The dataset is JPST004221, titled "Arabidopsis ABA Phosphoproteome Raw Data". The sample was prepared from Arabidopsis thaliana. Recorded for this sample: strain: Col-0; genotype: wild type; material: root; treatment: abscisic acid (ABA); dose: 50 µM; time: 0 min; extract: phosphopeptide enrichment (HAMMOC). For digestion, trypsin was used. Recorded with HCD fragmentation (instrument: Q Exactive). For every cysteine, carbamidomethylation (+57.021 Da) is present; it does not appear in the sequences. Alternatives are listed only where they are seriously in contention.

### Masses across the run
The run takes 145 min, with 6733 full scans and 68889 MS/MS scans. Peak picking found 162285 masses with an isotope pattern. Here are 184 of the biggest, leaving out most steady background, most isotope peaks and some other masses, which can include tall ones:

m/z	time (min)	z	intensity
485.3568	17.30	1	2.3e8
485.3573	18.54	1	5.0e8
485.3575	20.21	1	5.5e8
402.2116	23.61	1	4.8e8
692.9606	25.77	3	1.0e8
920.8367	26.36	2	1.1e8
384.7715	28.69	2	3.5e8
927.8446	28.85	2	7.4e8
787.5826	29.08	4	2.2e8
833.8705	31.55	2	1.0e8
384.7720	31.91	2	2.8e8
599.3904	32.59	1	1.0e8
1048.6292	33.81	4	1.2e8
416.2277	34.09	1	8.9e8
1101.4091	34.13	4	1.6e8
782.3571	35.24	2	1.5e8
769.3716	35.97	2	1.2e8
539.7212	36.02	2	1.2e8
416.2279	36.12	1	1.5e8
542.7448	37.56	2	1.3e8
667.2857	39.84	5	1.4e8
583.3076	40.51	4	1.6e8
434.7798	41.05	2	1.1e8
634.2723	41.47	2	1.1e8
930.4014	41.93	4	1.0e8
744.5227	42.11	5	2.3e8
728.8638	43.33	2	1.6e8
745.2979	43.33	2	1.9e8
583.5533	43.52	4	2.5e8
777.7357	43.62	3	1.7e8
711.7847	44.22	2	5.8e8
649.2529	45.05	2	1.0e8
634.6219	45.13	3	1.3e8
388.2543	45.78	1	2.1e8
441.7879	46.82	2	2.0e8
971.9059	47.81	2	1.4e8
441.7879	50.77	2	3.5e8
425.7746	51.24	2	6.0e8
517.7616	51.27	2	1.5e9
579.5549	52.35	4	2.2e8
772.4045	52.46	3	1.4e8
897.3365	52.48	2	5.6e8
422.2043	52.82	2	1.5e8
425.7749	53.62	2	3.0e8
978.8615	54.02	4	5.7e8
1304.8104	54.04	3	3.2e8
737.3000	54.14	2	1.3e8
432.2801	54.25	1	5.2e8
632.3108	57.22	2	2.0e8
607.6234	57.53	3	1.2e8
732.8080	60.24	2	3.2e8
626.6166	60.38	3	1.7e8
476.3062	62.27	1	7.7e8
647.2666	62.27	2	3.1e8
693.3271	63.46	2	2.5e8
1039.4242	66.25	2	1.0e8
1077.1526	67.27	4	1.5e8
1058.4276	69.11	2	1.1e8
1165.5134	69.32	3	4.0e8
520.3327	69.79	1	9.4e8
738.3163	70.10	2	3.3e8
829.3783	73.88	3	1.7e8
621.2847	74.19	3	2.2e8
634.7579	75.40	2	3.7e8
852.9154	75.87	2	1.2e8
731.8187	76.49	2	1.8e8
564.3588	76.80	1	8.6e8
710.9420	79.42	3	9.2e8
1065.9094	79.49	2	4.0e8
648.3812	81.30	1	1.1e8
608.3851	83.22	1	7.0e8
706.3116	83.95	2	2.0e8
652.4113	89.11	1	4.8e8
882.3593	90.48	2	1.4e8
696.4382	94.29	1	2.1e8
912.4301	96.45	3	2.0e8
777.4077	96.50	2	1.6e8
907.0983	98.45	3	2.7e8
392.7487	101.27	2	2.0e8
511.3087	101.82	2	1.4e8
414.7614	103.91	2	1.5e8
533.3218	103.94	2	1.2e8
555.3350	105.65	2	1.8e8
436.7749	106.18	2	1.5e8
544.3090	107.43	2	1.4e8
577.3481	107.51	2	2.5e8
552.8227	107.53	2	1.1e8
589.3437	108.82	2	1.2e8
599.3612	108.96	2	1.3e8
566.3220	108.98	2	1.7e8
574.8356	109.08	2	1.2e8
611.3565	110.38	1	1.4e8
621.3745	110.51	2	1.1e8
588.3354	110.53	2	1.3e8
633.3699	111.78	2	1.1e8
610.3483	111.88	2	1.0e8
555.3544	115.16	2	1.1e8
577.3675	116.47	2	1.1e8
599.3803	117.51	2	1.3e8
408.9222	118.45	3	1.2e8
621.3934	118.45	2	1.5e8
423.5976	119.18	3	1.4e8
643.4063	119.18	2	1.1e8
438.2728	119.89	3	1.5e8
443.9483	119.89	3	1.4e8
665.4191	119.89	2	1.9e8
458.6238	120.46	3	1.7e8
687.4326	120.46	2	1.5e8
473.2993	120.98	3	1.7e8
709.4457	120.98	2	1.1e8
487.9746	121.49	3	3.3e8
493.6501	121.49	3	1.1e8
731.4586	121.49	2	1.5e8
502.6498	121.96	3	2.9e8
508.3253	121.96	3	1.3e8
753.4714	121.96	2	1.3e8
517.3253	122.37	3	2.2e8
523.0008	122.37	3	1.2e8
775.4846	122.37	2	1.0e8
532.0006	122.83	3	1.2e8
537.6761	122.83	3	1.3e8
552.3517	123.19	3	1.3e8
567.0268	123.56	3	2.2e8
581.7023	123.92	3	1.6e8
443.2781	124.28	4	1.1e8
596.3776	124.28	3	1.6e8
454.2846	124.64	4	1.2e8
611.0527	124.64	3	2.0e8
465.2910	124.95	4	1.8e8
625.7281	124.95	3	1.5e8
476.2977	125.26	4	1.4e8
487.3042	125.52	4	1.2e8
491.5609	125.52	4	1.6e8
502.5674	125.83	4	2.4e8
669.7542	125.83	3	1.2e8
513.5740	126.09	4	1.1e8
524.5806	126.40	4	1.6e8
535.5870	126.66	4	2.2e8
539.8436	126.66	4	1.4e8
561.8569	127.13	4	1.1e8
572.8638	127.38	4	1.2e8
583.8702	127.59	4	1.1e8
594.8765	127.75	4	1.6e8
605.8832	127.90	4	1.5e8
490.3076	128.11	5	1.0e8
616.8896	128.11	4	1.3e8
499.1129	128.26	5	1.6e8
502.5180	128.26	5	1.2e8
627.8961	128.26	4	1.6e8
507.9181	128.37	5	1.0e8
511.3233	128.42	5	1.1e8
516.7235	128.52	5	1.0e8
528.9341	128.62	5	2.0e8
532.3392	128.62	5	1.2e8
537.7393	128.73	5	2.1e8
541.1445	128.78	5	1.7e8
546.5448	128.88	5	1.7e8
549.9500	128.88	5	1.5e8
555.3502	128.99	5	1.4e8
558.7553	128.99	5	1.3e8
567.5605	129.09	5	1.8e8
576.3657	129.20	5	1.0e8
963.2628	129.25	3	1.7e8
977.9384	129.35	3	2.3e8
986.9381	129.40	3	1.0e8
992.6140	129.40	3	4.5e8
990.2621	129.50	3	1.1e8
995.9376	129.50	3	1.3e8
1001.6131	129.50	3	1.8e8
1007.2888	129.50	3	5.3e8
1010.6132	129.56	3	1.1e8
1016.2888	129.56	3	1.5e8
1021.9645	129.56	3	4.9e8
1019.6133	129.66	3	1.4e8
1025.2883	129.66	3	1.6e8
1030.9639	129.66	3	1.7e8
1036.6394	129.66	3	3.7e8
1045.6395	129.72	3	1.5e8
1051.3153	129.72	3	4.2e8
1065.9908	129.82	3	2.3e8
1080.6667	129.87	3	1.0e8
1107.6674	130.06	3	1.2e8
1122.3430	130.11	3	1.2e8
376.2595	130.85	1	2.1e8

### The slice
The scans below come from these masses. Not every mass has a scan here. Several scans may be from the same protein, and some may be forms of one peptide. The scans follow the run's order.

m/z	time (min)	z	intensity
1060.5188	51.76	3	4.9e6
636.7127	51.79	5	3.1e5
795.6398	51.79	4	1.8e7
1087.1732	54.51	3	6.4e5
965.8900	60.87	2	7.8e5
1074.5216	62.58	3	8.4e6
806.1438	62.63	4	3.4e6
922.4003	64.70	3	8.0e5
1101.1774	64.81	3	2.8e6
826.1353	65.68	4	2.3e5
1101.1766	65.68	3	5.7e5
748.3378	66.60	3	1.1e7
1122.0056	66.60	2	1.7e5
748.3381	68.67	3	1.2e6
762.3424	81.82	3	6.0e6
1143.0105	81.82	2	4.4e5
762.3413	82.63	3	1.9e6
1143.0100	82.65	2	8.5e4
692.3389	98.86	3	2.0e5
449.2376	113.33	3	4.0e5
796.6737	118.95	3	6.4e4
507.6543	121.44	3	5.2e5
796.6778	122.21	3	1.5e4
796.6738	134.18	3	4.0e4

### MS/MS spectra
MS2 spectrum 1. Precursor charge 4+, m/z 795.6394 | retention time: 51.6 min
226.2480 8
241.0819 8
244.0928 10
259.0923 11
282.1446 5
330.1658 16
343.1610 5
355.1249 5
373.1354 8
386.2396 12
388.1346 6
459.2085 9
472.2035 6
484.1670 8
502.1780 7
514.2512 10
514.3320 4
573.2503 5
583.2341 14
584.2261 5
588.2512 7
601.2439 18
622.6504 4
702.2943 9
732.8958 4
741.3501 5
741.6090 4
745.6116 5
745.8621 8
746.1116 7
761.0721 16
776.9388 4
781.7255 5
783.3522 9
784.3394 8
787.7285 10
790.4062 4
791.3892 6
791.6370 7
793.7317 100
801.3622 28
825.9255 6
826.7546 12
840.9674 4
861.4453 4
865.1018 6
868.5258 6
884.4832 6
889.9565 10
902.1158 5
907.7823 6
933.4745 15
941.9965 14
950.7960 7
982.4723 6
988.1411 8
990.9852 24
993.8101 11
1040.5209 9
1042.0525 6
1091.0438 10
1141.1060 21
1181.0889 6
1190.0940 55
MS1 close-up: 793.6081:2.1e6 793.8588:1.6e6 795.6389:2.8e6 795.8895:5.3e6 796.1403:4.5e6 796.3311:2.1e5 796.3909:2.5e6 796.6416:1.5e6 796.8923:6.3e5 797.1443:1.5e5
Likeliest peptide: SIEEENVPTTVDSGAADTTVKS[Phospho]PEKKPAAK
Assignment confidence: favoured
Also possible: SIEEENVPTTVDSGAADTT[Phospho]VKSPEKKPAAK (outside chance); SIEEENVPTTVDSGAADT[Phospho]TVKSPEKKPAAK (outside chance)
Fragment matches (top candidate): 241.0819 (internal-EE-H2O), 244.0928 (internal-EN), 259.0923 (internal-EE), 330.1658 (b3), 343.1610 (internal-ENV), 355.1249 (internal-EEN-H2O), 373.1354 (internal-EEN), 386.2396 (y4), 388.1346 (internal-EEE), 459.2085 (b4), 472.2035 (internal-EENV), 502.1780 (internal-EEEN), 514.2512 (internal-PTTVD), 514.3320 (y5), 588.2512 (b5), 622.6504 (y18+++), 702.2943 (b6), 732.8958 (y13++), 745.6116 (y28++++), 745.8621 (y28++++ isotope), 746.1116 (y28++++ 2nd isotope), 776.9388 (y15-H3PO4++), 783.3522 (b7-H2O), 784.3394 (b7-NH3), 790.4062 (y14++), 791.3892 (parent-NH3++++), 791.6370 (parent-NH3++++ isotope), 793.7317 (y23+++), 801.3622 (b7), 825.9255 (y15++), 826.7546 (y24+++), 840.9674 (y17-H3PO4++), 861.4453 (y16++), 868.5258 (y8), 884.4832 (y18-H3PO4++), 889.9565 (y17++), 907.7823 (y26+++), 933.4745 (y18++), 941.9965 (y19-H3PO4++), 950.7960 (y27+++), 982.4723 (y19-NH3++), 988.1411 (b28+++), 990.9852 (y19++), 993.8101 (y28+++), 1040.5209 (y20++), 1042.0525 (y21-H3PO4++), 1091.0438 (y21++), 1141.1060 (y23-H3PO4++), 1181.0889 (y23-H2O++), 1190.0940 (y23++)

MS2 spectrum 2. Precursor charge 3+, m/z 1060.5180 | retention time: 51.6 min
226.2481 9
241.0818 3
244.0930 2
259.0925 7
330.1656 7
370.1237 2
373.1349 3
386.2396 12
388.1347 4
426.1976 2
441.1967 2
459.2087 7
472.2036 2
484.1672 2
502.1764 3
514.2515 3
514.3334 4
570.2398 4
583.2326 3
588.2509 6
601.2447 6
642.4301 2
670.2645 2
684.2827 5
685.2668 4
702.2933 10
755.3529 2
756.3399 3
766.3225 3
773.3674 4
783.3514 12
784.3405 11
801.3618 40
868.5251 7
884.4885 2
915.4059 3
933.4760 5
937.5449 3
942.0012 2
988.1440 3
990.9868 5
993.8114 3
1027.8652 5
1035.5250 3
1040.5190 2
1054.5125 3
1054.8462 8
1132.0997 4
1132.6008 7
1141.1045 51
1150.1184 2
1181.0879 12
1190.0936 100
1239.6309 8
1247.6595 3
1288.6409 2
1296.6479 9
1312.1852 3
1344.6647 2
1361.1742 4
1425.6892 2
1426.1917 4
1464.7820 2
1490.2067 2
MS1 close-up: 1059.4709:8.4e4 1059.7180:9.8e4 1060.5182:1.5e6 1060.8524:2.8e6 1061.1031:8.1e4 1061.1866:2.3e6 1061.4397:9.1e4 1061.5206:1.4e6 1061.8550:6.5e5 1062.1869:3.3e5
Likeliest peptide: SIEEENVPTTVDSGAADTTVKS[Phospho]PEKKPAAK
Assignment confidence: secure
Also possible: none
Fragment matches: 241.0818 (internal-EE-H2O), 244.0930 (internal-EN), 259.0925 (internal-EE), 330.1656 (b3), 370.1237 (internal-EEE-H2O), 373.1349 (internal-EEN), 386.2396 (y4), 388.1347 (internal-EEE), 441.1967 (b4-H2O), 459.2087 (b4), 472.2036 (internal-EENV), 502.1764 (internal-EEEN), 514.2515 (internal-PTTVD), 514.3334 (y5), 570.2398 (b5-H2O), 588.2509 (b5), 642.4301 (y6), 684.2827 (b6-H2O), 685.2668 (b6-NH3), 702.2933 (b6), 773.3674 (a7), 783.3514 (b7-H2O), 784.3405 (b7-NH3), 801.3618 (b7), 868.5251 (y8), 884.4885 (y18-H3PO4++), 933.4760 (y18++), 937.5449 (y9-H3PO4), 942.0012 (y19-H3PO4++), 990.9868 (y19++), 993.8114 (y28+++), 1027.8652 (parent-H3PO4+++), 1035.5250 (y9), 1040.5190 (y20++), 1054.5125 (parent-H2O+++), 1054.8462 (parent-NH3+++), 1141.1045 (y23-H3PO4++), 1181.0879 (y23-H2O++), 1190.0936 (y23++), 1239.6309 (y24++), 1247.6595 (y25-H3PO4++), 1296.6479 (y25++), 1312.1852 (y26-H3PO4++), 1361.1742 (y26++), 1425.6892 (y27++), 1426.1917 (y27++ isotope), 1464.7820 (y13), 1490.2067 (y28++)

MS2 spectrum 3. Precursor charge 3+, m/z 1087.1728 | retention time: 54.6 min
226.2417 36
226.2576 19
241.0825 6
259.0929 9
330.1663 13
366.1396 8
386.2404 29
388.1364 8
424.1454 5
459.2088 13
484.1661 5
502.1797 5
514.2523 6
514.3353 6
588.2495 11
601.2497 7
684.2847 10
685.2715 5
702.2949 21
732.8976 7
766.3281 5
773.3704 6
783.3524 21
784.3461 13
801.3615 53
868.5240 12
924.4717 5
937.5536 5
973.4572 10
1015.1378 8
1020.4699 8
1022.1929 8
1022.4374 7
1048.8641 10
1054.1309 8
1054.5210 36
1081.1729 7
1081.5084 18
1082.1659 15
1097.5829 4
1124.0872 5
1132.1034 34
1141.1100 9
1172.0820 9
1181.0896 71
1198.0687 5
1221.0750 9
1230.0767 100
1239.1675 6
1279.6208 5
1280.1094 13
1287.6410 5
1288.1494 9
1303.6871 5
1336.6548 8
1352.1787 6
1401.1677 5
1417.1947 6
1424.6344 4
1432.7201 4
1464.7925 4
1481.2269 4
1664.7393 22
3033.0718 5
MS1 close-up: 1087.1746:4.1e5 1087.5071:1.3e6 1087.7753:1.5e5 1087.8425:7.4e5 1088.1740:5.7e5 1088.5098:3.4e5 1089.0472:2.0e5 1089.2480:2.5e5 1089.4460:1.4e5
Compared with scan 2, the neutral mass is about 79.96 Da heavier. Recurring here: scan 2's b4, b5, b6, b7, y4, y5, y8 and y13. Moved by the same mass, divided by the ion's charge: that scan's y18++ to 973.4572, y23++ to 1230.0767, y24++ to 1279.6208, y26++ to 1401.1677, y28+++ to 1020.4699.
Likeliest peptide: SIEEENVPTTVDS[Phospho]GAADTTVKS[Phospho]PEKKPAAK
Assignment confidence: favoured
Also possible: none
Fragment matches: 241.0825 (internal-EE-H2O), 259.0929 (internal-EE), 330.1663 (b3), 386.2404 (y4), 388.1364 (internal-EEE), 459.2088 (b4), 502.1797 (internal-EEEN), 514.2523 (internal-PTTVD), 514.3353 (y5), 588.2495 (b5), 684.2847 (b6-H2O), 685.2715 (b6-NH3), 702.2949 (b6), 732.8976 (y13++), 773.3704 (a7), 783.3524 (b7-H2O), 784.3461 (b7-NH3), 801.3615 (b7), 868.5240 (y8), 924.4717 (y18-H3PO4++), 937.5536 (y9-H3PO4), 973.4572 (y18++), 1020.4699 (y28+++), 1054.5210 (parent-H3PO4+++), 1081.1729 (parent-H2O+++), 1081.5084 (parent-NH3+++), 1181.0896 (y23-H3PO4++), 1221.0750 (y23-H2O++), 1230.0767 (y23++), 1279.6208 (y24++), 1287.6410 (y25-H3PO4++), 1288.1494 (y25-H3PO4++ isotope), 1352.1787 (y26-H3PO4++), 1401.1677 (y26++), 1464.7925 (y13), 1481.2269 (y28-H3PO4++)

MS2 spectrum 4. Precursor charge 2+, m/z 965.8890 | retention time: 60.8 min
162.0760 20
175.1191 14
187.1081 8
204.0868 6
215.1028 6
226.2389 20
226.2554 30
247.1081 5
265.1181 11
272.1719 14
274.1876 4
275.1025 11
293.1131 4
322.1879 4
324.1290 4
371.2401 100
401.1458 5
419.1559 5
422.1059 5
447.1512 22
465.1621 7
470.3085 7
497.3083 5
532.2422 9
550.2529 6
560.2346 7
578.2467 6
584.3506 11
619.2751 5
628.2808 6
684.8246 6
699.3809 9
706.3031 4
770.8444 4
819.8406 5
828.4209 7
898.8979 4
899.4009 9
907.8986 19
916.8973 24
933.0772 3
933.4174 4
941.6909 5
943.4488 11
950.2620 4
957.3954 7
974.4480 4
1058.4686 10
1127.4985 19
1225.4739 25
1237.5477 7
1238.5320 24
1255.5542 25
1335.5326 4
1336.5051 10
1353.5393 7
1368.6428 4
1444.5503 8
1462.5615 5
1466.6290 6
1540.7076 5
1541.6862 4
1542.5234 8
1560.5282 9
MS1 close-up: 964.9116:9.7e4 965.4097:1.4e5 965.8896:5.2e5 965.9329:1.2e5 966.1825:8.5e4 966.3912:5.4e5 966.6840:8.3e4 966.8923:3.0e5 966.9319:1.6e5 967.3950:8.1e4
Likeliest peptide: EYGDIQS[Phospho]DDEDNVPVR
Assignment confidence: secure
Also possible: none
Fragment matches: 175.1191 (y1), 265.1181 (a2), 274.1876 (y2), 275.1025 (b2-H2O), 293.1131 (b2), 371.2401 (y3), 447.1512 (b4-H2O), 465.1621 (b4), 470.3085 (y4), 550.2529 (a5), 560.2346 (b5-H2O), 578.2467 (b5), 584.3506 (y5), 628.2808 (y11-H3PO4++), 684.8246 (y12-H3PO4++), 699.3809 (y6), 706.3031 (b6), 770.8444 (y14-H3PO4++), 819.8406 (y14++), 828.4209 (y7), 916.8973 (parent-H3PO4++), 943.4488 (y8), 1058.4686 (y9), 1127.4985 (y10-H3PO4), 1225.4739 (y10), 1255.5542 (y11-H3PO4), 1335.5326 (y11-H2O), 1336.5051 (y11-NH3), 1353.5393 (y11), 1368.6428 (y12-H3PO4), 1462.5615 (b13-H3PO4), 1466.6290 (y12), 1542.5234 (b13-H2O), 1560.5282 (b13)

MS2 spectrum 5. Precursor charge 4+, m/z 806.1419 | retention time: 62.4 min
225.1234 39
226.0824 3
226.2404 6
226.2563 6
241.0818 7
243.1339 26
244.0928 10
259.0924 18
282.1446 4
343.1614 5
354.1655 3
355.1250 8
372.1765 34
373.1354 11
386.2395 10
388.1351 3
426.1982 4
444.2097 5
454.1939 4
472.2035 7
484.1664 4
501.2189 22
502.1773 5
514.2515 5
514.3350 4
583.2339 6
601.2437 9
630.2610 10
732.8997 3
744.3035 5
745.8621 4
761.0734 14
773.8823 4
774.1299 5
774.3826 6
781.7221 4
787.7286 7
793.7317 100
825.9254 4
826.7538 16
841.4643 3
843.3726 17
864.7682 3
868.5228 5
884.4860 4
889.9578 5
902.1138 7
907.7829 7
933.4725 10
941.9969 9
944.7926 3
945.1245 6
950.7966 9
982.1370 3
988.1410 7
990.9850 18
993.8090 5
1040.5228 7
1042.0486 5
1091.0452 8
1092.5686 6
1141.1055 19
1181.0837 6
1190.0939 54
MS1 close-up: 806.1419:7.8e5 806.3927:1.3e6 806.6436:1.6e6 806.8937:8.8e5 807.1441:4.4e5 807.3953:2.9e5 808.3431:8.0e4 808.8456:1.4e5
Relative to scan 2, this peptide measures about 42.01 Da heavier. Recurring here: scan 2's y4, y5, y8, y18++, y19++, y20++, y23++ and y28+++. Shifted by that mass: scan 2's b3 to 372.1765, b4 to 501.2189, b5 to 630.2610, b6 to 744.3035, b7 to 843.3726.
Likeliest peptide: [Acetyl]-SIEEENVPTTVDSGAADTTVKS[Phospho]PEKKPAAK
Assignment confidence: favoured
Also possible: [Acetyl]-SIEEENVPTTVDSGAADT[Phospho]TVKSPEKKPAAK (outside chance); [Acetyl]-SIEEENVPTTVDSGAADTT[Phospho]VKSPEKKPAAK (outside chance)
Fragment matches (top candidate): 225.1234 (b2-H2O), 226.0824 (internal-EN-H2O), 241.0818 (internal-EE-H2O), 243.1339 (b2), 244.0928 (internal-EN), 259.0924 (internal-EE), 343.1614 (internal-ENV), 354.1655 (b3-H2O), 355.1250 (internal-EEN-H2O), 372.1765 (b3), 373.1354 (internal-EEN), 386.2395 (y4), 388.1351 (internal-EEE), 472.2035 (internal-EENV), 501.2189 (b4), 502.1773 (internal-EEEN), 514.2515 (internal-PTTVD), 514.3350 (y5), 630.2610 (b5), 732.8997 (y13++), 744.3035 (b6), 773.8823 (y29++++), 774.1299 (y29++++ isotope), 774.3826 (y29++++ 2nd isotope), 793.7317 (y23+++), 825.9254 (y15++), 826.7538 (y24+++), 843.3726 (b7), 864.7682 (y25+++), 868.5228 (y8), 884.4860 (y18-H3PO4++), 889.9578 (y17++), 907.7829 (y26+++), 933.4725 (y18++), 941.9969 (y19-H3PO4++), 950.7966 (y27+++), 990.9850 (y19++), 993.8090 (y28+++), 1040.5228 (y20++), 1042.0486 (y21-H3PO4++), 1091.0452 (y21++), 1092.5686 (y22-H3PO4++), 1141.1055 (y23-H3PO4++), 1181.0837 (y23-H2O++), 1190.0939 (y23++)

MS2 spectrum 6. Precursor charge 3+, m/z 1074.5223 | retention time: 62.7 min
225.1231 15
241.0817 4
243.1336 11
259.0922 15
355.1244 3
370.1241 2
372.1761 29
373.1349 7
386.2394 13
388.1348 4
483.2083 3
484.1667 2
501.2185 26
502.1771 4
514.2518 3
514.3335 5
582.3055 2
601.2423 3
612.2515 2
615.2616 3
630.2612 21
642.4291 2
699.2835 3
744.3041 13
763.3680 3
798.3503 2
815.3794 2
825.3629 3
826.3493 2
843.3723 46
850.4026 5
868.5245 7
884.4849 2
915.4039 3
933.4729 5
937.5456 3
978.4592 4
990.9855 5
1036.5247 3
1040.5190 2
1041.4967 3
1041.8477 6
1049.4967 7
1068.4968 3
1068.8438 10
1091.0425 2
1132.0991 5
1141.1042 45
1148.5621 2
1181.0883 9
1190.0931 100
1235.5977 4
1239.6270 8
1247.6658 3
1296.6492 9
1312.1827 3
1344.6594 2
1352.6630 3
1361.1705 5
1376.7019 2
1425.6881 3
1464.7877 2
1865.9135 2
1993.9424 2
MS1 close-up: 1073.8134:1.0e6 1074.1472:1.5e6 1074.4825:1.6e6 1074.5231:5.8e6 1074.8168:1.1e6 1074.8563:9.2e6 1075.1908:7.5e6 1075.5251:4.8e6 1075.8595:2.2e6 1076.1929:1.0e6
Compared with scan 2, the neutral mass is about 42.01 Da heavier. Recurring here: that scan's y18++, y19++, y20++, y23++, y24++, y25++, y26++ and y27++. Moved by the same mass: that scan's b3 to 372.1761, b4 to 501.2185, b5 to 630.2612, b6 to 744.3041, b7 to 843.3723.
Likeliest peptide: [Acetyl]-SIEEENVPTTVDSGAADTTVKS[Phospho]PEKKPAAK
Assignment confidence: probable
Also possible: none
Fragment matches: 225.1231 (b2-H2O), 241.0817 (internal-EE-H2O), 243.1336 (b2), 259.0922 (internal-EE), 355.1244 (internal-EEN-H2O), 370.1241 (internal-EEE-H2O), 372.1761 (b3), 373.1349 (internal-EEN), 386.2394 (y4), 388.1348 (internal-EEE), 483.2083 (b4-H2O), 501.2185 (b4), 502.1771 (internal-EEEN), 514.2518 (internal-PTTVD), 514.3335 (y5), 612.2515 (b5-H2O), 630.2612 (b5), 642.4291 (y6), 744.3041 (b6), 815.3794 (a7), 825.3629 (b7-H2O), 826.3493 (b7-NH3), 843.3723 (b7), 868.5245 (y8), 884.4849 (y18-H3PO4++), 933.4729 (y18++), 937.5456 (y9-H3PO4), 990.9855 (y19++), 1040.5190 (y20++), 1068.8438 (parent-NH3+++), 1091.0425 (y21++), 1141.1042 (y23-H3PO4++), 1181.0883 (y23-H2O++), 1190.0931 (y23++), 1239.6270 (y24++), 1247.6658 (y25-H3PO4++), 1296.6492 (y25++), 1312.1827 (y26-H3PO4++), 1352.6630 (y26-NH3++), 1361.1705 (y26++), 1376.7019 (y27-H3PO4++), 1425.6881 (y27++), 1464.7877 (y13)

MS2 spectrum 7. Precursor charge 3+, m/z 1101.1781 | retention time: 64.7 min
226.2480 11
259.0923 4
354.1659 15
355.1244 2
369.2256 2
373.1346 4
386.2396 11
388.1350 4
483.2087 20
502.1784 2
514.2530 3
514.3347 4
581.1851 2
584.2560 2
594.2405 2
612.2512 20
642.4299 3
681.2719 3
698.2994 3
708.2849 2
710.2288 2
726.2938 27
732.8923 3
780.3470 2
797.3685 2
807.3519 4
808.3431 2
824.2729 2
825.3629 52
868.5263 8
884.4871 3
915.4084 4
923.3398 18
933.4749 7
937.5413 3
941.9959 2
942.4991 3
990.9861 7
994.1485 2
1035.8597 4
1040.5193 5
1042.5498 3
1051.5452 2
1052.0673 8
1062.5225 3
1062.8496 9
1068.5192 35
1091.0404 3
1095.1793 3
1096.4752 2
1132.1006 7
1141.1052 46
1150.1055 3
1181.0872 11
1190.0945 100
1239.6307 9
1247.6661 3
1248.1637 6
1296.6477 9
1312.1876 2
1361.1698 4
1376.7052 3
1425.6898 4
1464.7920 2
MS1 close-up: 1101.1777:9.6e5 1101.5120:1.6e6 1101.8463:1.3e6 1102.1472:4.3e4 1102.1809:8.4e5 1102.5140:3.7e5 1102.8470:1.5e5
Relative to scan 6, the neutral mass is about 79.97 Da heavier. The peaks in common include that scan's y19++, y20++, y21++, y23++, y24++, y25++, y26++ and y27++. Shifted by that mass: that scan's b4 to 581.1851, b5 to 710.2288, b6 to 824.2729, b7 to 923.3398.
Likeliest peptide: [Acetyl]-S[Phospho]IEEENVPTTVDSGAADTTVKS[Phospho]PEKKPAAK
Assignment confidence: probable
Also possible: none
Fragment matches: 259.0923 (internal-EE), 354.1659 (b3-H3PO4), 355.1244 (internal-EEN-H2O), 373.1346 (internal-EEN), 386.2396 (y4), 388.1350 (internal-EEE), 483.2087 (b4-H3PO4), 502.1784 (internal-EEEN), 514.2530 (internal-PTTVD), 514.3347 (y5), 581.1851 (b4), 612.2512 (b5-H3PO4), 642.4299 (y6), 710.2288 (b5), 726.2938 (b6-H3PO4), 732.8923 (y13++), 824.2729 (b6), 825.3629 (b7-H3PO4), 868.5263 (y8), 884.4871 (y18-H3PO4++), 923.3398 (b7), 933.4749 (y18++), 937.5413 (y9-H3PO4), 941.9959 (y19-H3PO4++), 942.4991 (y19-H3PO4++ isotope), 990.9861 (y19++), 1040.5193 (y20++), 1068.5192 (parent-H3PO4+++), 1091.0404 (y21++), 1095.1793 (parent-H2O+++), 1141.1052 (y23-H3PO4++), 1181.0872 (y23-H2O++), 1190.0945 (y23++), 1239.6307 (y24++), 1247.6661 (y25-H3PO4++), 1248.1637 (y25-H3PO4++ isotope), 1296.6477 (y25++), 1312.1876 (y26-H3PO4++), 1361.1698 (y26++), 1376.7052 (y27-H3PO4++), 1425.6898 (y27++), 1464.7920 (y13)

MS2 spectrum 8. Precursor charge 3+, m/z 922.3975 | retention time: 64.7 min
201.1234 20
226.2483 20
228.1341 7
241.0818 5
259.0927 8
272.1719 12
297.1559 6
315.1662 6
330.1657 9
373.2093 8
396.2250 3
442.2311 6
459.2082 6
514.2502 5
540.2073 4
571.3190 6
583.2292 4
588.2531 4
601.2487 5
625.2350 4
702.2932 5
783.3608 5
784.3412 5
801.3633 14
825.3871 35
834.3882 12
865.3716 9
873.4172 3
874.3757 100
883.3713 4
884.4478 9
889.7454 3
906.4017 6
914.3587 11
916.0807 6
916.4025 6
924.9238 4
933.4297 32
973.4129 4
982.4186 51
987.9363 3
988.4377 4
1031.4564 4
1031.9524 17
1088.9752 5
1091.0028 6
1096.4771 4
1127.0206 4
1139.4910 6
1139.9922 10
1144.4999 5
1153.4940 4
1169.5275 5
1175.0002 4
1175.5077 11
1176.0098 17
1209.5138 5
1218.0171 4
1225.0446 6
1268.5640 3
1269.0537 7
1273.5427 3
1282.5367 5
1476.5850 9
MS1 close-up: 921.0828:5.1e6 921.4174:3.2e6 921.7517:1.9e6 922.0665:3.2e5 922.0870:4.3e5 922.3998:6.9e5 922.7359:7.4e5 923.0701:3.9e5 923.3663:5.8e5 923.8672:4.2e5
Likeliest peptide: SIEEENVPTTVDS[Phospho]GAADTTVKS[Phospho]PEK with an M+1 precursor
Assignment confidence: outside chance
Also possible: SIEEENVPTTVDSGAADT[Phospho]TVKS[Phospho]PEK with an M+1 precursor (outside chance); SIEEENVPTTVDSGAADTT[Phospho]VKS[Phospho]PEK with an M+1 precursor (outside chance); SIEEENVPTT[Phospho]VDSGAADTTVKS[Phospho]PEK with an M+1 precursor (outside chance)
Fragment matches (top candidate): 201.1234 (b2), 241.0818 (internal-EE-H2O), 259.0927 (internal-EE), 330.1657 (b3), 373.2093 (y3), 442.2311 (y4-H3PO4), 459.2082 (b4), 514.2502 (internal-PTTVD), 540.2073 (y4), 588.2531 (b5), 702.2932 (b6), 784.3412 (b7-NH3), 801.3633 (b7), 834.3882 (y16-H3PO4++), 883.3713 (y16++), 933.4297 (y18-H3PO4++), 973.4129 (y18-H2O++), 982.4186 (y18++), 1031.9524 (y19++), 1088.9752 (y20++), 1144.4999 (y21-H2O++), 1153.4940 (y21++), 1209.5138 (y22-NH3++), 1218.0171 (y22++), 1273.5427 (y23-H2O++), 1282.5367 (y23++)

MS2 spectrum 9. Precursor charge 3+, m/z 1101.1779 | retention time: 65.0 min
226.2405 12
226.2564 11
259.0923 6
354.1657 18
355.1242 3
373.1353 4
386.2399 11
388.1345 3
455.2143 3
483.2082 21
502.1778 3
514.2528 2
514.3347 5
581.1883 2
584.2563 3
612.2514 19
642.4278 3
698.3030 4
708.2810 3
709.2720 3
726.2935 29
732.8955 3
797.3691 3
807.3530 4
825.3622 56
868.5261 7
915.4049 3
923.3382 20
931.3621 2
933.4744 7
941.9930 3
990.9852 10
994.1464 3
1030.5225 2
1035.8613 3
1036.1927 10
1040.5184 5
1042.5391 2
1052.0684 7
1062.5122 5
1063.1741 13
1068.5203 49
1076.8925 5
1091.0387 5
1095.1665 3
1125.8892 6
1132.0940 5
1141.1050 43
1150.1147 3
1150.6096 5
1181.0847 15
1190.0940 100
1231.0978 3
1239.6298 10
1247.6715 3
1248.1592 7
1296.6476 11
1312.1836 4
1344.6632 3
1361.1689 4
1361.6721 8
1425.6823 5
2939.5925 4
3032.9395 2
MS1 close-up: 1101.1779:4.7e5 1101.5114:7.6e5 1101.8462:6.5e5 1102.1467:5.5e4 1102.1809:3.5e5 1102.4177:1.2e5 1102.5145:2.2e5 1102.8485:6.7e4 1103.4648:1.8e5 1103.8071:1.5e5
Same precursor as scan 7 and at about the same time. Recurring here: scan 7's y19++, y20++, y21++, y23++, y24++, y25++, y26++ and y27++.
Likeliest peptide: [Acetyl]-S[Phospho]IEEENVPTTVDSGAADTTVKS[Phospho]PEKKPAAK
Assignment confidence: favoured
Also possible: [Acetyl]-S[Phospho]IEEENVPTTVDSGAADT[Phospho]TVKSPEKKPAAK (outside chance); [Acetyl]-S[Phospho]IEEENVPTTVDSGAADTT[Phospho]VKSPEKKPAAK (outside chance)
Fragment matches (top candidate): 259.0923 (internal-EE), 354.1657 (b3-H3PO4), 355.1242 (internal-EEN-H2O), 373.1353 (internal-EEN), 386.2399 (y4), 388.1345 (internal-EEE), 483.2082 (b4-H3PO4), 502.1778 (internal-EEEN), 514.2528 (internal-PTTVD), 514.3347 (y5), 581.1883 (b4), 612.2514 (b5-H3PO4), 642.4278 (y6), 726.2935 (b6-H3PO4), 732.8955 (y13++), 825.3622 (b7-H3PO4), 868.5261 (y8), 923.3382 (b7), 933.4744 (y18++), 941.9930 (y19-H3PO4++), 990.9852 (y19++), 1040.5184 (y20++), 1068.5203 (parent-H3PO4+++), 1091.0387 (y21++), 1095.1665 (parent-H2O+++), 1141.1050 (y23-H3PO4++), 1181.0847 (y23-H2O++), 1190.0940 (y23++), 1239.6298 (y24++), 1247.6715 (y25-H3PO4++), 1296.6476 (y25++), 1312.1836 (y26-H3PO4++), 1361.1689 (y26++), 1361.6721 (y26++ isotope), 1425.6823 (y27++)

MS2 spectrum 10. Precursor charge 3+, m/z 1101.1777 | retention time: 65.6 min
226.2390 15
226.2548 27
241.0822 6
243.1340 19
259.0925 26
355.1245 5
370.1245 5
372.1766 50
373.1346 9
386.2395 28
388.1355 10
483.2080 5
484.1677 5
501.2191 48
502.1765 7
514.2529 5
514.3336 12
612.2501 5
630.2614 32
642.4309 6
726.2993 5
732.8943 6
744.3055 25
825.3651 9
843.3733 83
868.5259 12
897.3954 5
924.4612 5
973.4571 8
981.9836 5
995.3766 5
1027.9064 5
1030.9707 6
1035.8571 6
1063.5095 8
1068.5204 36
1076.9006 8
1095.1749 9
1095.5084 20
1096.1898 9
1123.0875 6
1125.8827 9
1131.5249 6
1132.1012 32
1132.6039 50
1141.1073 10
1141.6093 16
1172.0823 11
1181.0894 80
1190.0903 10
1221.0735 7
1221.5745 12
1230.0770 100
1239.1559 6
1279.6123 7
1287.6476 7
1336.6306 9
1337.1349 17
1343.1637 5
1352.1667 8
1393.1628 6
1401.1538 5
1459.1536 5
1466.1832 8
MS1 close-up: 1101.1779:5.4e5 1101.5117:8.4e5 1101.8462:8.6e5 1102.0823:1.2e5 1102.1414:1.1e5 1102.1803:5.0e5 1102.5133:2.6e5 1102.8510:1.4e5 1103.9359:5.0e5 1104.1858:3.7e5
The same precursor as scan 7. A modification may sit on another residue here, which would move the fragments between the two sites. The peaks in common include scan 7's y4, y5, y6, y8 and y13++.
Likeliest peptide: [Acetyl]-SIEEENVPTTVDS[Phospho]GAADTTVKS[Phospho]PEKKPAAK
Assignment confidence: uncertain
Also possible: [Acetyl]-SIEEENVPTTVDSGAADTT[Phospho]VKS[Phospho]PEKKPAAK (outside chance); [Acetyl]-SIEEENVPTTVDSGAADT[Phospho]TVKS[Phospho]PEKKPAAK (outside chance); [Acetyl]-SIEEENVPTTVDS[Phospho]GAADT[Phospho]TVKSPEKKPAAK (outside chance)
Fragment matches (top candidate): 241.0822 (internal-EE-H2O), 243.1340 (b2), 259.0925 (internal-EE), 355.1245 (internal-EEN-H2O), 370.1245 (internal-EEE-H2O), 372.1766 (b3), 373.1346 (internal-EEN), 386.2395 (y4), 388.1355 (internal-EEE), 483.2080 (b4-H2O), 501.2191 (b4), 502.1765 (internal-EEEN), 514.2529 (internal-PTTVD), 514.3336 (y5), 612.2501 (b5-H2O), 630.2614 (b5), 642.4309 (y6), 726.2993 (b6-H2O), 732.8943 (y13++), 744.3055 (b6), 825.3651 (b7-H2O), 843.3733 (b7), 868.5259 (y8), 924.4612 (y18-H3PO4++), 973.4571 (y18++), 981.9836 (y19-H3PO4++), 1030.9707 (y19++), 1068.5204 (parent-H3PO4+++), 1095.1749 (parent-H2O+++), 1095.5084 (parent-NH3+++), 1181.0894 (y23-H3PO4++), 1221.0735 (y23-H2O++), 1221.5745 (y23-NH3++), 1230.0770 (y23++), 1279.6123 (y24++), 1287.6476 (y25-H3PO4++), 1336.6306 (y25++), 1337.1349 (y25++ isotope), 1352.1667 (y26-H3PO4++), 1401.1538 (y26++)

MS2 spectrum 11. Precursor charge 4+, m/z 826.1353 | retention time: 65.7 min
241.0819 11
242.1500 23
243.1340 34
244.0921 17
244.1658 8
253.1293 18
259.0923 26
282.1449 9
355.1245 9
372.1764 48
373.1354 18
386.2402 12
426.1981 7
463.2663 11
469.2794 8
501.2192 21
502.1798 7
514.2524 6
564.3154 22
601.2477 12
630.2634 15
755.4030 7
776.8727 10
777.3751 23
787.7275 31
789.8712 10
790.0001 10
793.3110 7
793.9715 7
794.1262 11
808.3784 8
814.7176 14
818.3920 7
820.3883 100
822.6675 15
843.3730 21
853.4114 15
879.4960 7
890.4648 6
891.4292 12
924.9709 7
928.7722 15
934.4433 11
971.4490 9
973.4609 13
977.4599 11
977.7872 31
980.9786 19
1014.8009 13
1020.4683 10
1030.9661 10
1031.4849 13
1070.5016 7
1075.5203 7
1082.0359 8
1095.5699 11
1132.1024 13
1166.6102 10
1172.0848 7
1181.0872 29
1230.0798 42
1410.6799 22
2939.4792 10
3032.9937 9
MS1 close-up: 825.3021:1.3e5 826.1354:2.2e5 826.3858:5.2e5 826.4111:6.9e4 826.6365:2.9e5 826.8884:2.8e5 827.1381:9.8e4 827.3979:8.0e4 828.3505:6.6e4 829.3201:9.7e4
Likeliest peptide: [Acetyl]-SIEEENVPTTVDSGAADTT[Phospho]VKS[Phospho]PEKKPAAK
Assignment confidence: outside chance
Also possible: [Acetyl]-SIEEENVPTTVDSGAADT[Phospho]TVKS[Phospho]PEKKPAAK (outside chance); [Acetyl]-SIEEENVPTTVDS[Phospho]GAADTTVKS[Phospho]PEKKPAAK (outside chance)
Fragment matches (top candidate): 241.0819 (internal-EE-H2O), 243.1340 (b2), 244.0921 (internal-EN), 259.0923 (internal-EE), 355.1245 (internal-EEN-H2O), 372.1764 (b3), 373.1354 (internal-EEN), 386.2402 (y4), 469.2794 (y9-H3PO4++), 501.2192 (b4), 502.1798 (internal-EEEN), 514.2524 (internal-PTTVD), 630.2634 (b5), 820.3883 (y23+++), 843.3730 (b7), 853.4114 (y24+++), 891.4292 (y25+++), 934.4433 (y26+++), 973.4609 (y18++), 977.4599 (y27+++), 977.7872 (y27+++ isotope), 1020.4683 (y28+++), 1030.9661 (y19++), 1082.0359 (y21-H3PO4++), 1181.0872 (y23-H3PO4++), 1230.0798 (y23++)

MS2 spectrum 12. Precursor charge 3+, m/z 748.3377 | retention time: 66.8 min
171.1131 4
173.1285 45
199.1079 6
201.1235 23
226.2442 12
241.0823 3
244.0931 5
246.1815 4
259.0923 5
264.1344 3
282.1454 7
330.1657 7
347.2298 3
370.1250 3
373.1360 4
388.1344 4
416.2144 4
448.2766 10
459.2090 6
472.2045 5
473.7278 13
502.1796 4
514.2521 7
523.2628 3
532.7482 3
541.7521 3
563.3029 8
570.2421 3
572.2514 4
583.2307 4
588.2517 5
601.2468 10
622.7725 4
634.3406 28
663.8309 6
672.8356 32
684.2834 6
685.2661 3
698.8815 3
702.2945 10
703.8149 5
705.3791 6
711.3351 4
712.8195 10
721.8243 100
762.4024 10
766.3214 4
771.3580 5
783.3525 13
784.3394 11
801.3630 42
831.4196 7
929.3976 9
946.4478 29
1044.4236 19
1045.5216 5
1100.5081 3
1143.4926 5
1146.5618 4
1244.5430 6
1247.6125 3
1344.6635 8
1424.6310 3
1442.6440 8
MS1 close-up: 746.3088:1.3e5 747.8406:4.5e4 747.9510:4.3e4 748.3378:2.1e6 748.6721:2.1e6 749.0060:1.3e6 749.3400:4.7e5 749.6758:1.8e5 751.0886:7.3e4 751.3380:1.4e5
Compared with scan 2, this peptide measures about 936.54 Da lighter. Recurring here: that scan's b3, b4, b5, b6 and b7. Shifted by that mass, divided by the ion's charge: that scan's y20++ to 572.2514 (y11++ here), y23++ to 721.8243 (y14++ here), y24++ to 771.3580 (y15++ here).
Likeliest peptide: SIEEENVPTTVDS[Phospho]GAADTTVK
Assignment confidence: secure
Also possible: none
Fragment matches: 171.1131 (internal-PT-CO), 173.1285 (a2), 199.1079 (internal-PT), 201.1235 (b2), 241.0823 (internal-EE-H2O), 244.0931 (internal-EN), 246.1815 (y2), 259.0923 (internal-EE), 330.1657 (b3), 347.2298 (y3), 370.1250 (internal-EEE-H2O), 373.1360 (internal-EEN), 388.1344 (internal-EEE), 416.2144 (y9-H3PO4++), 448.2766 (y4), 459.2090 (b4), 472.2045 (internal-EENV), 473.7278 (y10-H3PO4++), 502.1796 (internal-EEEN), 514.2521 (internal-PTTVD), 523.2628 (y11-H3PO4++), 563.3029 (y5), 570.2421 (b5-H2O), 572.2514 (y11++), 588.2517 (b5), 622.7725 (y12++), 634.3406 (y6), 672.8356 (y14-H3PO4++), 684.2834 (b6-H2O), 685.2661 (b6-NH3), 702.2945 (b6), 705.3791 (y7), 712.8195 (y14-H2O++), 721.8243 (y14++), 762.4024 (y8), 771.3580 (y15++), 783.3525 (b7-H2O), 784.3394 (b7-NH3), 801.3630 (b7), 831.4196 (y9-H3PO4), 929.3976 (y9), 946.4478 (y10-H3PO4), 1044.4236 (y10), 1045.5216 (y11-H3PO4), 1100.5081 (b10), 1143.4926 (y11), 1146.5618 (y12-H3PO4), 1244.5430 (y12), 1247.6125 (y13-H3PO4), 1344.6635 (y14-H3PO4), 1424.6310 (y14-H2O), 1442.6440 (y14)

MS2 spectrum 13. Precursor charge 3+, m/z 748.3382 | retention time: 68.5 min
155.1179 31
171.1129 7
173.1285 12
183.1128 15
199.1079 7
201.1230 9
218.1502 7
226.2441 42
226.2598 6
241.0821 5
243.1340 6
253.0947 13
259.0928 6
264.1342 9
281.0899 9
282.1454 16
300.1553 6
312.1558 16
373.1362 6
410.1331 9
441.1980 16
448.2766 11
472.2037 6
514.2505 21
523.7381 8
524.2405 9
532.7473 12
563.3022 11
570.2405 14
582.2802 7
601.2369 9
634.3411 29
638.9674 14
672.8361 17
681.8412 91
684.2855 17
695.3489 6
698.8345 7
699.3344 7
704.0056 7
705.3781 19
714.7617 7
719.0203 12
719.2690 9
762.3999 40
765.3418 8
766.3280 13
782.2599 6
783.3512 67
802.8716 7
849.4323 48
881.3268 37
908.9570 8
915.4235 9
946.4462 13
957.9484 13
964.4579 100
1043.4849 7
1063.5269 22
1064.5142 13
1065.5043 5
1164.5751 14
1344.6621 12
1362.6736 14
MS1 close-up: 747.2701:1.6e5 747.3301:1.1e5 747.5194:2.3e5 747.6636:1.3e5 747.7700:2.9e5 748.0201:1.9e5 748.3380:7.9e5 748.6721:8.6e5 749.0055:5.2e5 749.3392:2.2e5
The same precursor as scan 12, but 2 min later. A modification may sit on another residue here, which would move the fragments between the two sites. The peaks in common include scan 12's y4, y5, y6, y7 and y8.
Likeliest peptide: S[Phospho]IEEENVPTTVDSGAADTTVK
Assignment confidence: secure
Also possible: none
Fragment matches: 171.1129 (internal-PT-CO), 173.1285 (internal-TV-CO), 183.1128 (b2-H3PO4), 199.1079 (internal-PT), 201.1230 (internal-TV), 241.0821 (internal-EE-H2O), 243.1340 (internal-IE), 253.0947 (a2), 259.0928 (internal-EE), 281.0899 (b2), 282.1454 (internal-PTT-H2O), 300.1553 (internal-PTT), 312.1558 (b3-H3PO4), 373.1362 (internal-EEN), 410.1331 (b3), 441.1980 (b4-H3PO4), 448.2766 (y4), 472.2037 (internal-EENV), 514.2505 (internal-PTTVD), 563.3022 (y5), 570.2405 (b5-H3PO4), 634.3411 (y6), 672.8361 (y14-H2O++), 681.8412 (y14++), 684.2855 (b6-H3PO4), 705.3781 (y7), 762.3999 (y8), 782.2599 (b6), 783.3512 (b7-H3PO4), 849.4323 (y9), 881.3268 (b7), 946.4462 (y10-H2O), 964.4579 (y10), 1063.5269 (y11), 1164.5751 (y12), 1344.6621 (y14-H2O), 1362.6736 (y14)

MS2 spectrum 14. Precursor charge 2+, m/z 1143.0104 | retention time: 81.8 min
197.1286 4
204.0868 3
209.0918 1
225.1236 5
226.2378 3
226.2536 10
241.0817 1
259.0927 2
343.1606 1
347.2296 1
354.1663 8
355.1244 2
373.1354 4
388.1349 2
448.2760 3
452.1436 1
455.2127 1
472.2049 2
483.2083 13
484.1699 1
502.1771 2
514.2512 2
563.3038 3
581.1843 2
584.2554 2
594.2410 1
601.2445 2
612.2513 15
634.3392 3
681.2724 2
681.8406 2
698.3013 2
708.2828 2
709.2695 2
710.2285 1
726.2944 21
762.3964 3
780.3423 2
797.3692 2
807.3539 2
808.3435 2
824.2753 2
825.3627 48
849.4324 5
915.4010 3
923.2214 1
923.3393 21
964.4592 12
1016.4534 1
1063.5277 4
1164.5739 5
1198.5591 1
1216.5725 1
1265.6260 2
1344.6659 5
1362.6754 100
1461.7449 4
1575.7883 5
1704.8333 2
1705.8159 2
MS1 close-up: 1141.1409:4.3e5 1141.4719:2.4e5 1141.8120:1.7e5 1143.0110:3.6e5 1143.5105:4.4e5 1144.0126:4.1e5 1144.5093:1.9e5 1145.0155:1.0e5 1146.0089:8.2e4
Relative to scan 13, the neutral mass is about 42.01 Da heavier. Recurring here: scan 13's y6, y8, y9, y10, y11, y12, y14 and y14++. Moved by the same mass: scan 13's b3 to 452.1436, b6 to 824.2753, b7 to 923.3393.
Likeliest peptide: [Acetyl]-S[Phospho]IEEENVPTTVDSGAADTTVK
Assignment confidence: secure
Also possible: none
Fragment matches: 197.1286 (internal-VP), 225.1236 (b2-H3PO4), 241.0817 (internal-EE-H2O), 259.0927 (internal-EE), 343.1606 (internal-ENV), 347.2296 (y3), 354.1663 (b3-H3PO4), 355.1244 (internal-EEN-H2O), 373.1354 (internal-EEN), 388.1349 (internal-EEE), 448.2760 (y4), 452.1436 (b3), 472.2049 (internal-EENV), 483.2083 (b4-H3PO4), 502.1771 (internal-EEEN), 514.2512 (internal-PTTVD), 563.3038 (y5), 581.1843 (b4), 612.2513 (b5-H3PO4), 634.3392 (y6), 681.8406 (y14++), 710.2285 (b5), 726.2944 (b6-H3PO4), 762.3964 (y8), 824.2753 (b6), 825.3627 (b7-H3PO4), 849.4324 (y9), 923.3393 (b7), 964.4592 (y10), 1063.5277 (y11), 1164.5739 (y12), 1265.6260 (y13), 1344.6659 (y14-H2O), 1362.6754 (y14), 1461.7449 (y15), 1575.7883 (y16), 1704.8333 (y17)

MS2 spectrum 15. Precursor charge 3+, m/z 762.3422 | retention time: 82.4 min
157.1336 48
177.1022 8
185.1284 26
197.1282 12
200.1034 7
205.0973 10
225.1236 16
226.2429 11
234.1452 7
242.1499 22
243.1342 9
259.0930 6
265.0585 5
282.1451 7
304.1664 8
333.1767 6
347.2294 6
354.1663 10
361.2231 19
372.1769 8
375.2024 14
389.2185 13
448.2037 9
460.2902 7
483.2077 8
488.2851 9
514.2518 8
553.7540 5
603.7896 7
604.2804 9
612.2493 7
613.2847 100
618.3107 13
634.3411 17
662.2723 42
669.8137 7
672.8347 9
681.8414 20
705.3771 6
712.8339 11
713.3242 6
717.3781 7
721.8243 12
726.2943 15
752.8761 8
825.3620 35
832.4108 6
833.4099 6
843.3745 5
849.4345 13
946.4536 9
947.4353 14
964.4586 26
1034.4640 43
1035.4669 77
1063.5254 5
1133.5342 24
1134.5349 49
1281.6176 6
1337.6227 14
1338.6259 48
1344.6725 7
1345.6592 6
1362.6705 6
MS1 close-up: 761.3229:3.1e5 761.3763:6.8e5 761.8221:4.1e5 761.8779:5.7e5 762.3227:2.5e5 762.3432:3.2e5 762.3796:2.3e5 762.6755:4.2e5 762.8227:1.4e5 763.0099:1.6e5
The same neutral mass as scan 14, at another charge. The peaks in common include scan 14's y3, y6, y9, y10, y11, y14 and y14++.
Likeliest peptide: [Acetyl]-S[Phospho]IEEENVPTTVDSGAADTTVK
Assignment confidence: uncertain
Also possible: [Acetyl]-SIEEENVPT[Phospho]TVDSGAADTTVK (outside chance); [Acetyl]-SIEEENVPTT[Phospho]VDSGAADTTVK (outside chance)
Fragment matches (top candidate): 200.1034 (internal-GAA), 225.1236 (b2-H3PO4), 347.2294 (y3), 354.1663 (b3-H3PO4), 372.1769 (internal-IEE), 483.2077 (b4-H3PO4), 514.2518 (internal-PTTVD), 612.2493 (b5-H3PO4), 634.3411 (y6), 672.8347 (y14-H2O++), 681.8414 (y14++), 705.3771 (y7), 726.2943 (b6-H3PO4), 825.3620 (b7-H3PO4), 832.4108 (y9-NH3), 833.4099 (y9-NH3 isotope), 849.4345 (y9), 946.4536 (y10-H2O), 947.4353 (y10-NH3), 964.4586 (y10), 1063.5254 (y11), 1344.6725 (y14-H2O), 1345.6592 (y14-NH3), 1362.6705 (y14)
Further peaks fit a co-eluting peptide: AIGFVSDDVGLDADK, 2+, precursor 761.38. Ions: 185.1284 (b2), 242.1499 (b3), 333.1767 (y3), 389.2185 (b4), 448.2037 (y4), 488.2851 (b5), 618.3107 (y6), 717.3781 (y7), 1034.4640 (y10), 1133.5342 (y11), 1337.6227 (y13)

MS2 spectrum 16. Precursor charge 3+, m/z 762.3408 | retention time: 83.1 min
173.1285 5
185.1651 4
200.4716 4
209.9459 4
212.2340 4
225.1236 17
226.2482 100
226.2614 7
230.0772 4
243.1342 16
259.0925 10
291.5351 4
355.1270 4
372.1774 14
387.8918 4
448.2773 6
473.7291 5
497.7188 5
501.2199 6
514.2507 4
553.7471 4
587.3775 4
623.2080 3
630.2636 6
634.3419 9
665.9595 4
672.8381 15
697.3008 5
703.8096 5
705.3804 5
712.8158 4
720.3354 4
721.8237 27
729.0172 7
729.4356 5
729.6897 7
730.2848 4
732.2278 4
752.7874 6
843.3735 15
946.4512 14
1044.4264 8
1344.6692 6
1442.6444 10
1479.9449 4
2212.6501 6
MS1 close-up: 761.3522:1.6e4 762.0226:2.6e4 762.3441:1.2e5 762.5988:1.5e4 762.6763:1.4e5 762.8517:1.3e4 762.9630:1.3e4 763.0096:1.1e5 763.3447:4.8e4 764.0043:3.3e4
Compared with scan 13, this peptide measures about 42.01 Da heavier. The peaks in common include that scan's y4, y6 and y7.
Likeliest peptide: [Acetyl]-SIEEENVPTTVDS[Phospho]GAADTTVK
Assignment confidence: probable
Also possible: none
Fragment matches: 225.1236 (b2-H2O), 243.1342 (b2), 259.0925 (internal-EE), 372.1774 (b3), 448.2773 (y4), 473.7291 (y10-H3PO4++), 501.2199 (b4), 514.2507 (internal-PTTVD), 630.2636 (b5), 634.3419 (y6), 672.8381 (y14-H3PO4++), 705.3804 (y7), 712.8158 (y14-H2O++), 721.8237 (y14++), 729.6897 (parent-H3PO4+++), 843.3735 (b7), 946.4512 (y10-H3PO4), 1044.4264 (y10), 1344.6692 (y14-H3PO4), 1442.6444 (y14)

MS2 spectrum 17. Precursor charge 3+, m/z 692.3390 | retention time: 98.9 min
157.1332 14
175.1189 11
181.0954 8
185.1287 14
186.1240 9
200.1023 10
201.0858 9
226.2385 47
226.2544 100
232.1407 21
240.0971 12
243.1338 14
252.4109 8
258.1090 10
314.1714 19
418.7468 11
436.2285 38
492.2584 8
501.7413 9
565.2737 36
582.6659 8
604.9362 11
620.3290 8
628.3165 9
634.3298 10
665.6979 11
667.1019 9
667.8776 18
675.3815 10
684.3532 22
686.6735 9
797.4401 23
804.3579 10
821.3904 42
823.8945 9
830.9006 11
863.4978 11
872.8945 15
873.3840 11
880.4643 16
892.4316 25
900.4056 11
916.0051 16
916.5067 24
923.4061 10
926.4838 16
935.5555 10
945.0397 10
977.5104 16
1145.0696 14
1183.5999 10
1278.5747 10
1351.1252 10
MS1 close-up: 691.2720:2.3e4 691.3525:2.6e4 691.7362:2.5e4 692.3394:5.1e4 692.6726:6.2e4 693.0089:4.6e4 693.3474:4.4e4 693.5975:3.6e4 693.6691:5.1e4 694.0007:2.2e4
Likeliest peptide: IAELEQLEEQAQQEGFGR
Assignment confidence: secure
Also possible: none
Fragment matches: 157.1332 (a2), 175.1189 (y1), 185.1287 (b2), 232.1407 (y2), 314.1714 (b3), 436.2285 (y4), 501.7413 (y9-H2O++), 565.2737 (y5), 684.3532 (b6), 797.4401 (b7), 804.3579 (y7-NH3), 821.3904 (y7), 892.4316 (y8), 926.4838 (b8), 1278.5747 (y11)

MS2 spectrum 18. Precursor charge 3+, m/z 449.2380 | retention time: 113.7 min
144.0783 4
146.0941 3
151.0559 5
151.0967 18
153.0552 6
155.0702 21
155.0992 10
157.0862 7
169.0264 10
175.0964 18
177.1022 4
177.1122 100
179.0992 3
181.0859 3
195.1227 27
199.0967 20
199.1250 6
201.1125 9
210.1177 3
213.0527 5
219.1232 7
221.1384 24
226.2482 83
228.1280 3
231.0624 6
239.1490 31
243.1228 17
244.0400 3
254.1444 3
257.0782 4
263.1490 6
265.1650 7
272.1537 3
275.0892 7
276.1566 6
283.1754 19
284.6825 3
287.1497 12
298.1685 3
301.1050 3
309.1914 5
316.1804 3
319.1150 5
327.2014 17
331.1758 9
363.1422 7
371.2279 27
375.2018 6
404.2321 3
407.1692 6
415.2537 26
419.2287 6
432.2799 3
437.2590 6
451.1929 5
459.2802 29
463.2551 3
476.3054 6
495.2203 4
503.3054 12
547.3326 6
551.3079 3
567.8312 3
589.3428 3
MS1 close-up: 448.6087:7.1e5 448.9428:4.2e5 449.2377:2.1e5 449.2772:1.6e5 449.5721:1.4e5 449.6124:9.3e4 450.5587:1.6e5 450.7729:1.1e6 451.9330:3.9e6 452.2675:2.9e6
Likeliest peptide: no confident match

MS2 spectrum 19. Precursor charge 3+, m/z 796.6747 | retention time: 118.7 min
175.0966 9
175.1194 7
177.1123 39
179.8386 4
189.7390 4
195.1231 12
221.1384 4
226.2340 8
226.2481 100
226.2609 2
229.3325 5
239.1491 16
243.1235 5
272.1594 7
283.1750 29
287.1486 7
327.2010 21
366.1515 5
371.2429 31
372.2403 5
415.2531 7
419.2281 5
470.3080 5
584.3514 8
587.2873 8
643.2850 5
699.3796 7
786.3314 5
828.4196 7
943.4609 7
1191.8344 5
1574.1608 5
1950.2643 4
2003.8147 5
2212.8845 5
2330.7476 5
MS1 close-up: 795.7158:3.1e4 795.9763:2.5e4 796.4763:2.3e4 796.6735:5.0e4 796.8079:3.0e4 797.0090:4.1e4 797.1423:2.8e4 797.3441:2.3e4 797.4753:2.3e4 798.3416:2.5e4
Relative to scan 4, this peptide measures about 457.24 Da heavier. Recurring here: scan 4's y1, y3, y4, y5, y6, y7 and y8.
Likeliest peptide: TGIWEYGDIQS[Phospho]DDEDNVPVR
Assignment confidence: favoured
Also possible: TGIWEY[Phospho]GDIQSDDEDNVPVR (outside chance)
Fragment matches (top candidate): 175.1194 (y1), 272.1594 (b3), 371.2429 (y3), 470.3080 (y4), 584.3514 (y5), 587.2873 (b5), 699.3796 (y6), 828.4196 (y7), 943.4609 (y8), 2212.8845 (y18-NH3)

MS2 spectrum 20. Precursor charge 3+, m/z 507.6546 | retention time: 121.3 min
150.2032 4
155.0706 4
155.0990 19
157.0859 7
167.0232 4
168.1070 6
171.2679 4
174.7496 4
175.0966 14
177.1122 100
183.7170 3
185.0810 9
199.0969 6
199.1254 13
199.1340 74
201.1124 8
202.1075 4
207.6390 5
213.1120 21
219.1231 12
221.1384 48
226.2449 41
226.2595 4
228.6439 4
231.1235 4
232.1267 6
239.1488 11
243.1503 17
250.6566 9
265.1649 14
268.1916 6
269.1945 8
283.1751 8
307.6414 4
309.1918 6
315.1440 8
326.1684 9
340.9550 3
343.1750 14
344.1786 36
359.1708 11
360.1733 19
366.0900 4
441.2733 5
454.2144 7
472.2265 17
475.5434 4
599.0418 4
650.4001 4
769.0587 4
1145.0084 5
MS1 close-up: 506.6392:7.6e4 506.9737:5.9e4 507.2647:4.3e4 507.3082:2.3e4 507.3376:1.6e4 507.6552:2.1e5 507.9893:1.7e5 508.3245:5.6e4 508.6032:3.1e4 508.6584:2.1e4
Likeliest peptide: unidentified

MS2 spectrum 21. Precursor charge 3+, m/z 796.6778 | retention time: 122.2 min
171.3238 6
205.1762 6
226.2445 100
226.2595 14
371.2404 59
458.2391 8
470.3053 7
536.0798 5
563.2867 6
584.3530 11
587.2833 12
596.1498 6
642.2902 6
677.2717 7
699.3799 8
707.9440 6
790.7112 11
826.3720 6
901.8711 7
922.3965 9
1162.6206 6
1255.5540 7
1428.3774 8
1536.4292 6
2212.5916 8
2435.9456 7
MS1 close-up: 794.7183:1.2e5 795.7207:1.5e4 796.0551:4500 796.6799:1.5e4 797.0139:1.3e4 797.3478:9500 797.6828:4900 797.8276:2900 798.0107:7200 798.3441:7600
Relative to scan 4, this peptide measures about 457.25 Da heavier. Shared peaks include that scan's y3, y4, y5 and y6. Shifted by that mass: scan 4's b4 to 922.3965 (b8 here).
Likeliest peptide: TGIWEYGDIQS[Phospho]DDEDNVPVR
Assignment confidence: probable
Also possible: none
Fragment matches: 371.2404 (y3), 458.2391 (b4), 470.3053 (y4), 584.3530 (y5), 587.2833 (b5), 677.2717 (y11++), 699.3799 (y6), 922.3965 (b8), 1255.5540 (y11-H3PO4)

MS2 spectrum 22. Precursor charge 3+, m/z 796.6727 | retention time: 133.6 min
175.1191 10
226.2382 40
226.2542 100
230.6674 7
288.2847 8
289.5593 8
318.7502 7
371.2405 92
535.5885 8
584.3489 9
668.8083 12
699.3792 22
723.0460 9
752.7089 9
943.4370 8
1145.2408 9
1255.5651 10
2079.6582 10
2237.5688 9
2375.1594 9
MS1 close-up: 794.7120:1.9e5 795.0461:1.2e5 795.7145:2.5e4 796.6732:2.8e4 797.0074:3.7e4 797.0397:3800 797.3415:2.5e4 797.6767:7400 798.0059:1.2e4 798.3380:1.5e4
Same precursor as scan 21, but 11 min later. The peaks in common include scan 21's y3, y5 and y6.
Likeliest peptide: TGIWEYGDIQS[Phospho]DDEDNVPVR
Assignment confidence: favoured
Also possible: T[Phospho]GIWEYGDIQSDDEDNVPVR (outside chance); TGIWEY[Phospho]GDIQSDDEDNVPVR (outside chance)
Fragment matches (top candidate): 175.1191 (y1), 371.2405 (y3), 584.3489 (y5), 699.3792 (y6), 1255.5651 (y11-H3PO4)

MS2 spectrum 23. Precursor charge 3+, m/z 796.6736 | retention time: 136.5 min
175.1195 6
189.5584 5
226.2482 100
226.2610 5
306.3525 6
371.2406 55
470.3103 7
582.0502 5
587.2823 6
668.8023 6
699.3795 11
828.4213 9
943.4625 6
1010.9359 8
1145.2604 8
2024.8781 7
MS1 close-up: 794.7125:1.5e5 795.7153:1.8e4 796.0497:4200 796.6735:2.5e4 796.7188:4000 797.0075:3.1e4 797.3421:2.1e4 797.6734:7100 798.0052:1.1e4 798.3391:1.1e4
The same precursor as scan 21, but 14 min later. Recurring here: scan 21's b5, y3, y4 and y6.
Likeliest peptide: TGIWEYGDIQS[Phospho]DDEDNVPVR
Assignment confidence: favoured
Also possible: TGIWEY[Phospho]GDIQSDDEDNVPVR (outside chance)
Fragment matches (top candidate): 175.1195 (y1), 371.2406 (y3), 470.3103 (y4), 587.2823 (b5), 699.3795 (y6), 828.4213 (y7)

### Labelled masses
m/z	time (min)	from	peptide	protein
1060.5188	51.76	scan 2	SIEEENVPTTVDSGAADTTVKS[Phospho]PEKKPAAK	At2g30620
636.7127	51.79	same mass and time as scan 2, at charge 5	SIEEENVPTTVDSGAADTTVKS[Phospho]PEKKPAAK	At2g30620
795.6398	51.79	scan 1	SIEEENVPTTVDSGAADTTVKS[Phospho]PEKKPAAK (site uncertain)	At2g30620
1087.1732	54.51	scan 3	SIEEENVPTTVDS[Phospho]GAADTTVKS[Phospho]PEKKPAAK (uncertain)	At2g30620, if the peptide is right
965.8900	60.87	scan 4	EYGDIQS[Phospho]DDEDNVPVR	TSN2
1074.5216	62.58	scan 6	[Acetyl]-SIEEENVPTTVDSGAADTTVKS[Phospho]PEKKPAAK	At2g30620
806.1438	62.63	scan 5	[Acetyl]-SIEEENVPTTVDSGAADTTVKS[Phospho]PEKKPAAK (site uncertain)	At2g30620
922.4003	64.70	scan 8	SIEEENVPTTVDS[Phospho]GAADTTVKS[Phospho]PEK with an M+1 precursor (site uncertain)	At2g30620
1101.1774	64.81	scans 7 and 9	[Acetyl]-S[Phospho]IEEENVPTTVDSGAADTTVKS[Phospho]PEKKPAAK	At2g30620
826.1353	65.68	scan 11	[Acetyl]-SIEEENVPTTVDSGAADTT[Phospho]VKS[Phospho]PEKKPAAK (site uncertain)	At2g30620
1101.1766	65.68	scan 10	[Acetyl]-SIEEENVPTTVDS[Phospho]GAADTTVKS[Phospho]PEKKPAAK (site uncertain)	At2g30620
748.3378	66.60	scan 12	SIEEENVPTTVDS[Phospho]GAADTTVK	At2g30620
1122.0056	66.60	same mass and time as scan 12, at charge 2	SIEEENVPTTVDS[Phospho]GAADTTVK	At2g30620
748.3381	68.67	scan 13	S[Phospho]IEEENVPTTVDSGAADTTVK	At2g30620
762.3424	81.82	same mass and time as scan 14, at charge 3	[Acetyl]-S[Phospho]IEEENVPTTVDSGAADTTVK	At2g30620
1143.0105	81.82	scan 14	[Acetyl]-S[Phospho]IEEENVPTTVDSGAADTTVK	At2g30620
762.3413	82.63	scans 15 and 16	[Acetyl]-SIEEENVPTTVDS[Phospho]GAADTTVK	At2g30620
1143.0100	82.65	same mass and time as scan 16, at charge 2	[Acetyl]-SIEEENVPTTVDS[Phospho]GAADTTVK	At2g30620
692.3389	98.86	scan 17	IAELEQLEEQAQQEGFGR	TSN2
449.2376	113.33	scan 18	no label	-
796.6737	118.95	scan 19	TGIWEYGDIQS[Phospho]DDEDNVPVR (site uncertain)	TSN2
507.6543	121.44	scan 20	no label	-
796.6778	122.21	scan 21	TGIWEYGDIQS[Phospho]DDEDNVPVR	TSN2
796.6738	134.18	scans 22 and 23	TGIWEYGDIQS[Phospho]DDEDNVPVR (site uncertain)	TSN2

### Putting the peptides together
- Scans 1, 2, 5, 6, 7, 8, 9, 10, 11, 12, 13, 14, 15 and 16: 3 peptides of Histone H1.2 (At2g30620, P26569). These scans cover residues 2-31 of its 273 residues. Scan 3 may belong here too.
- Scans 4, 17, 19, 21, 22 and 23: 3 peptides of Ribonuclease TUDOR 2 (TSN2, Q9FLT0). These scans cover residues 133-150 and 961-980 of its 985 residues.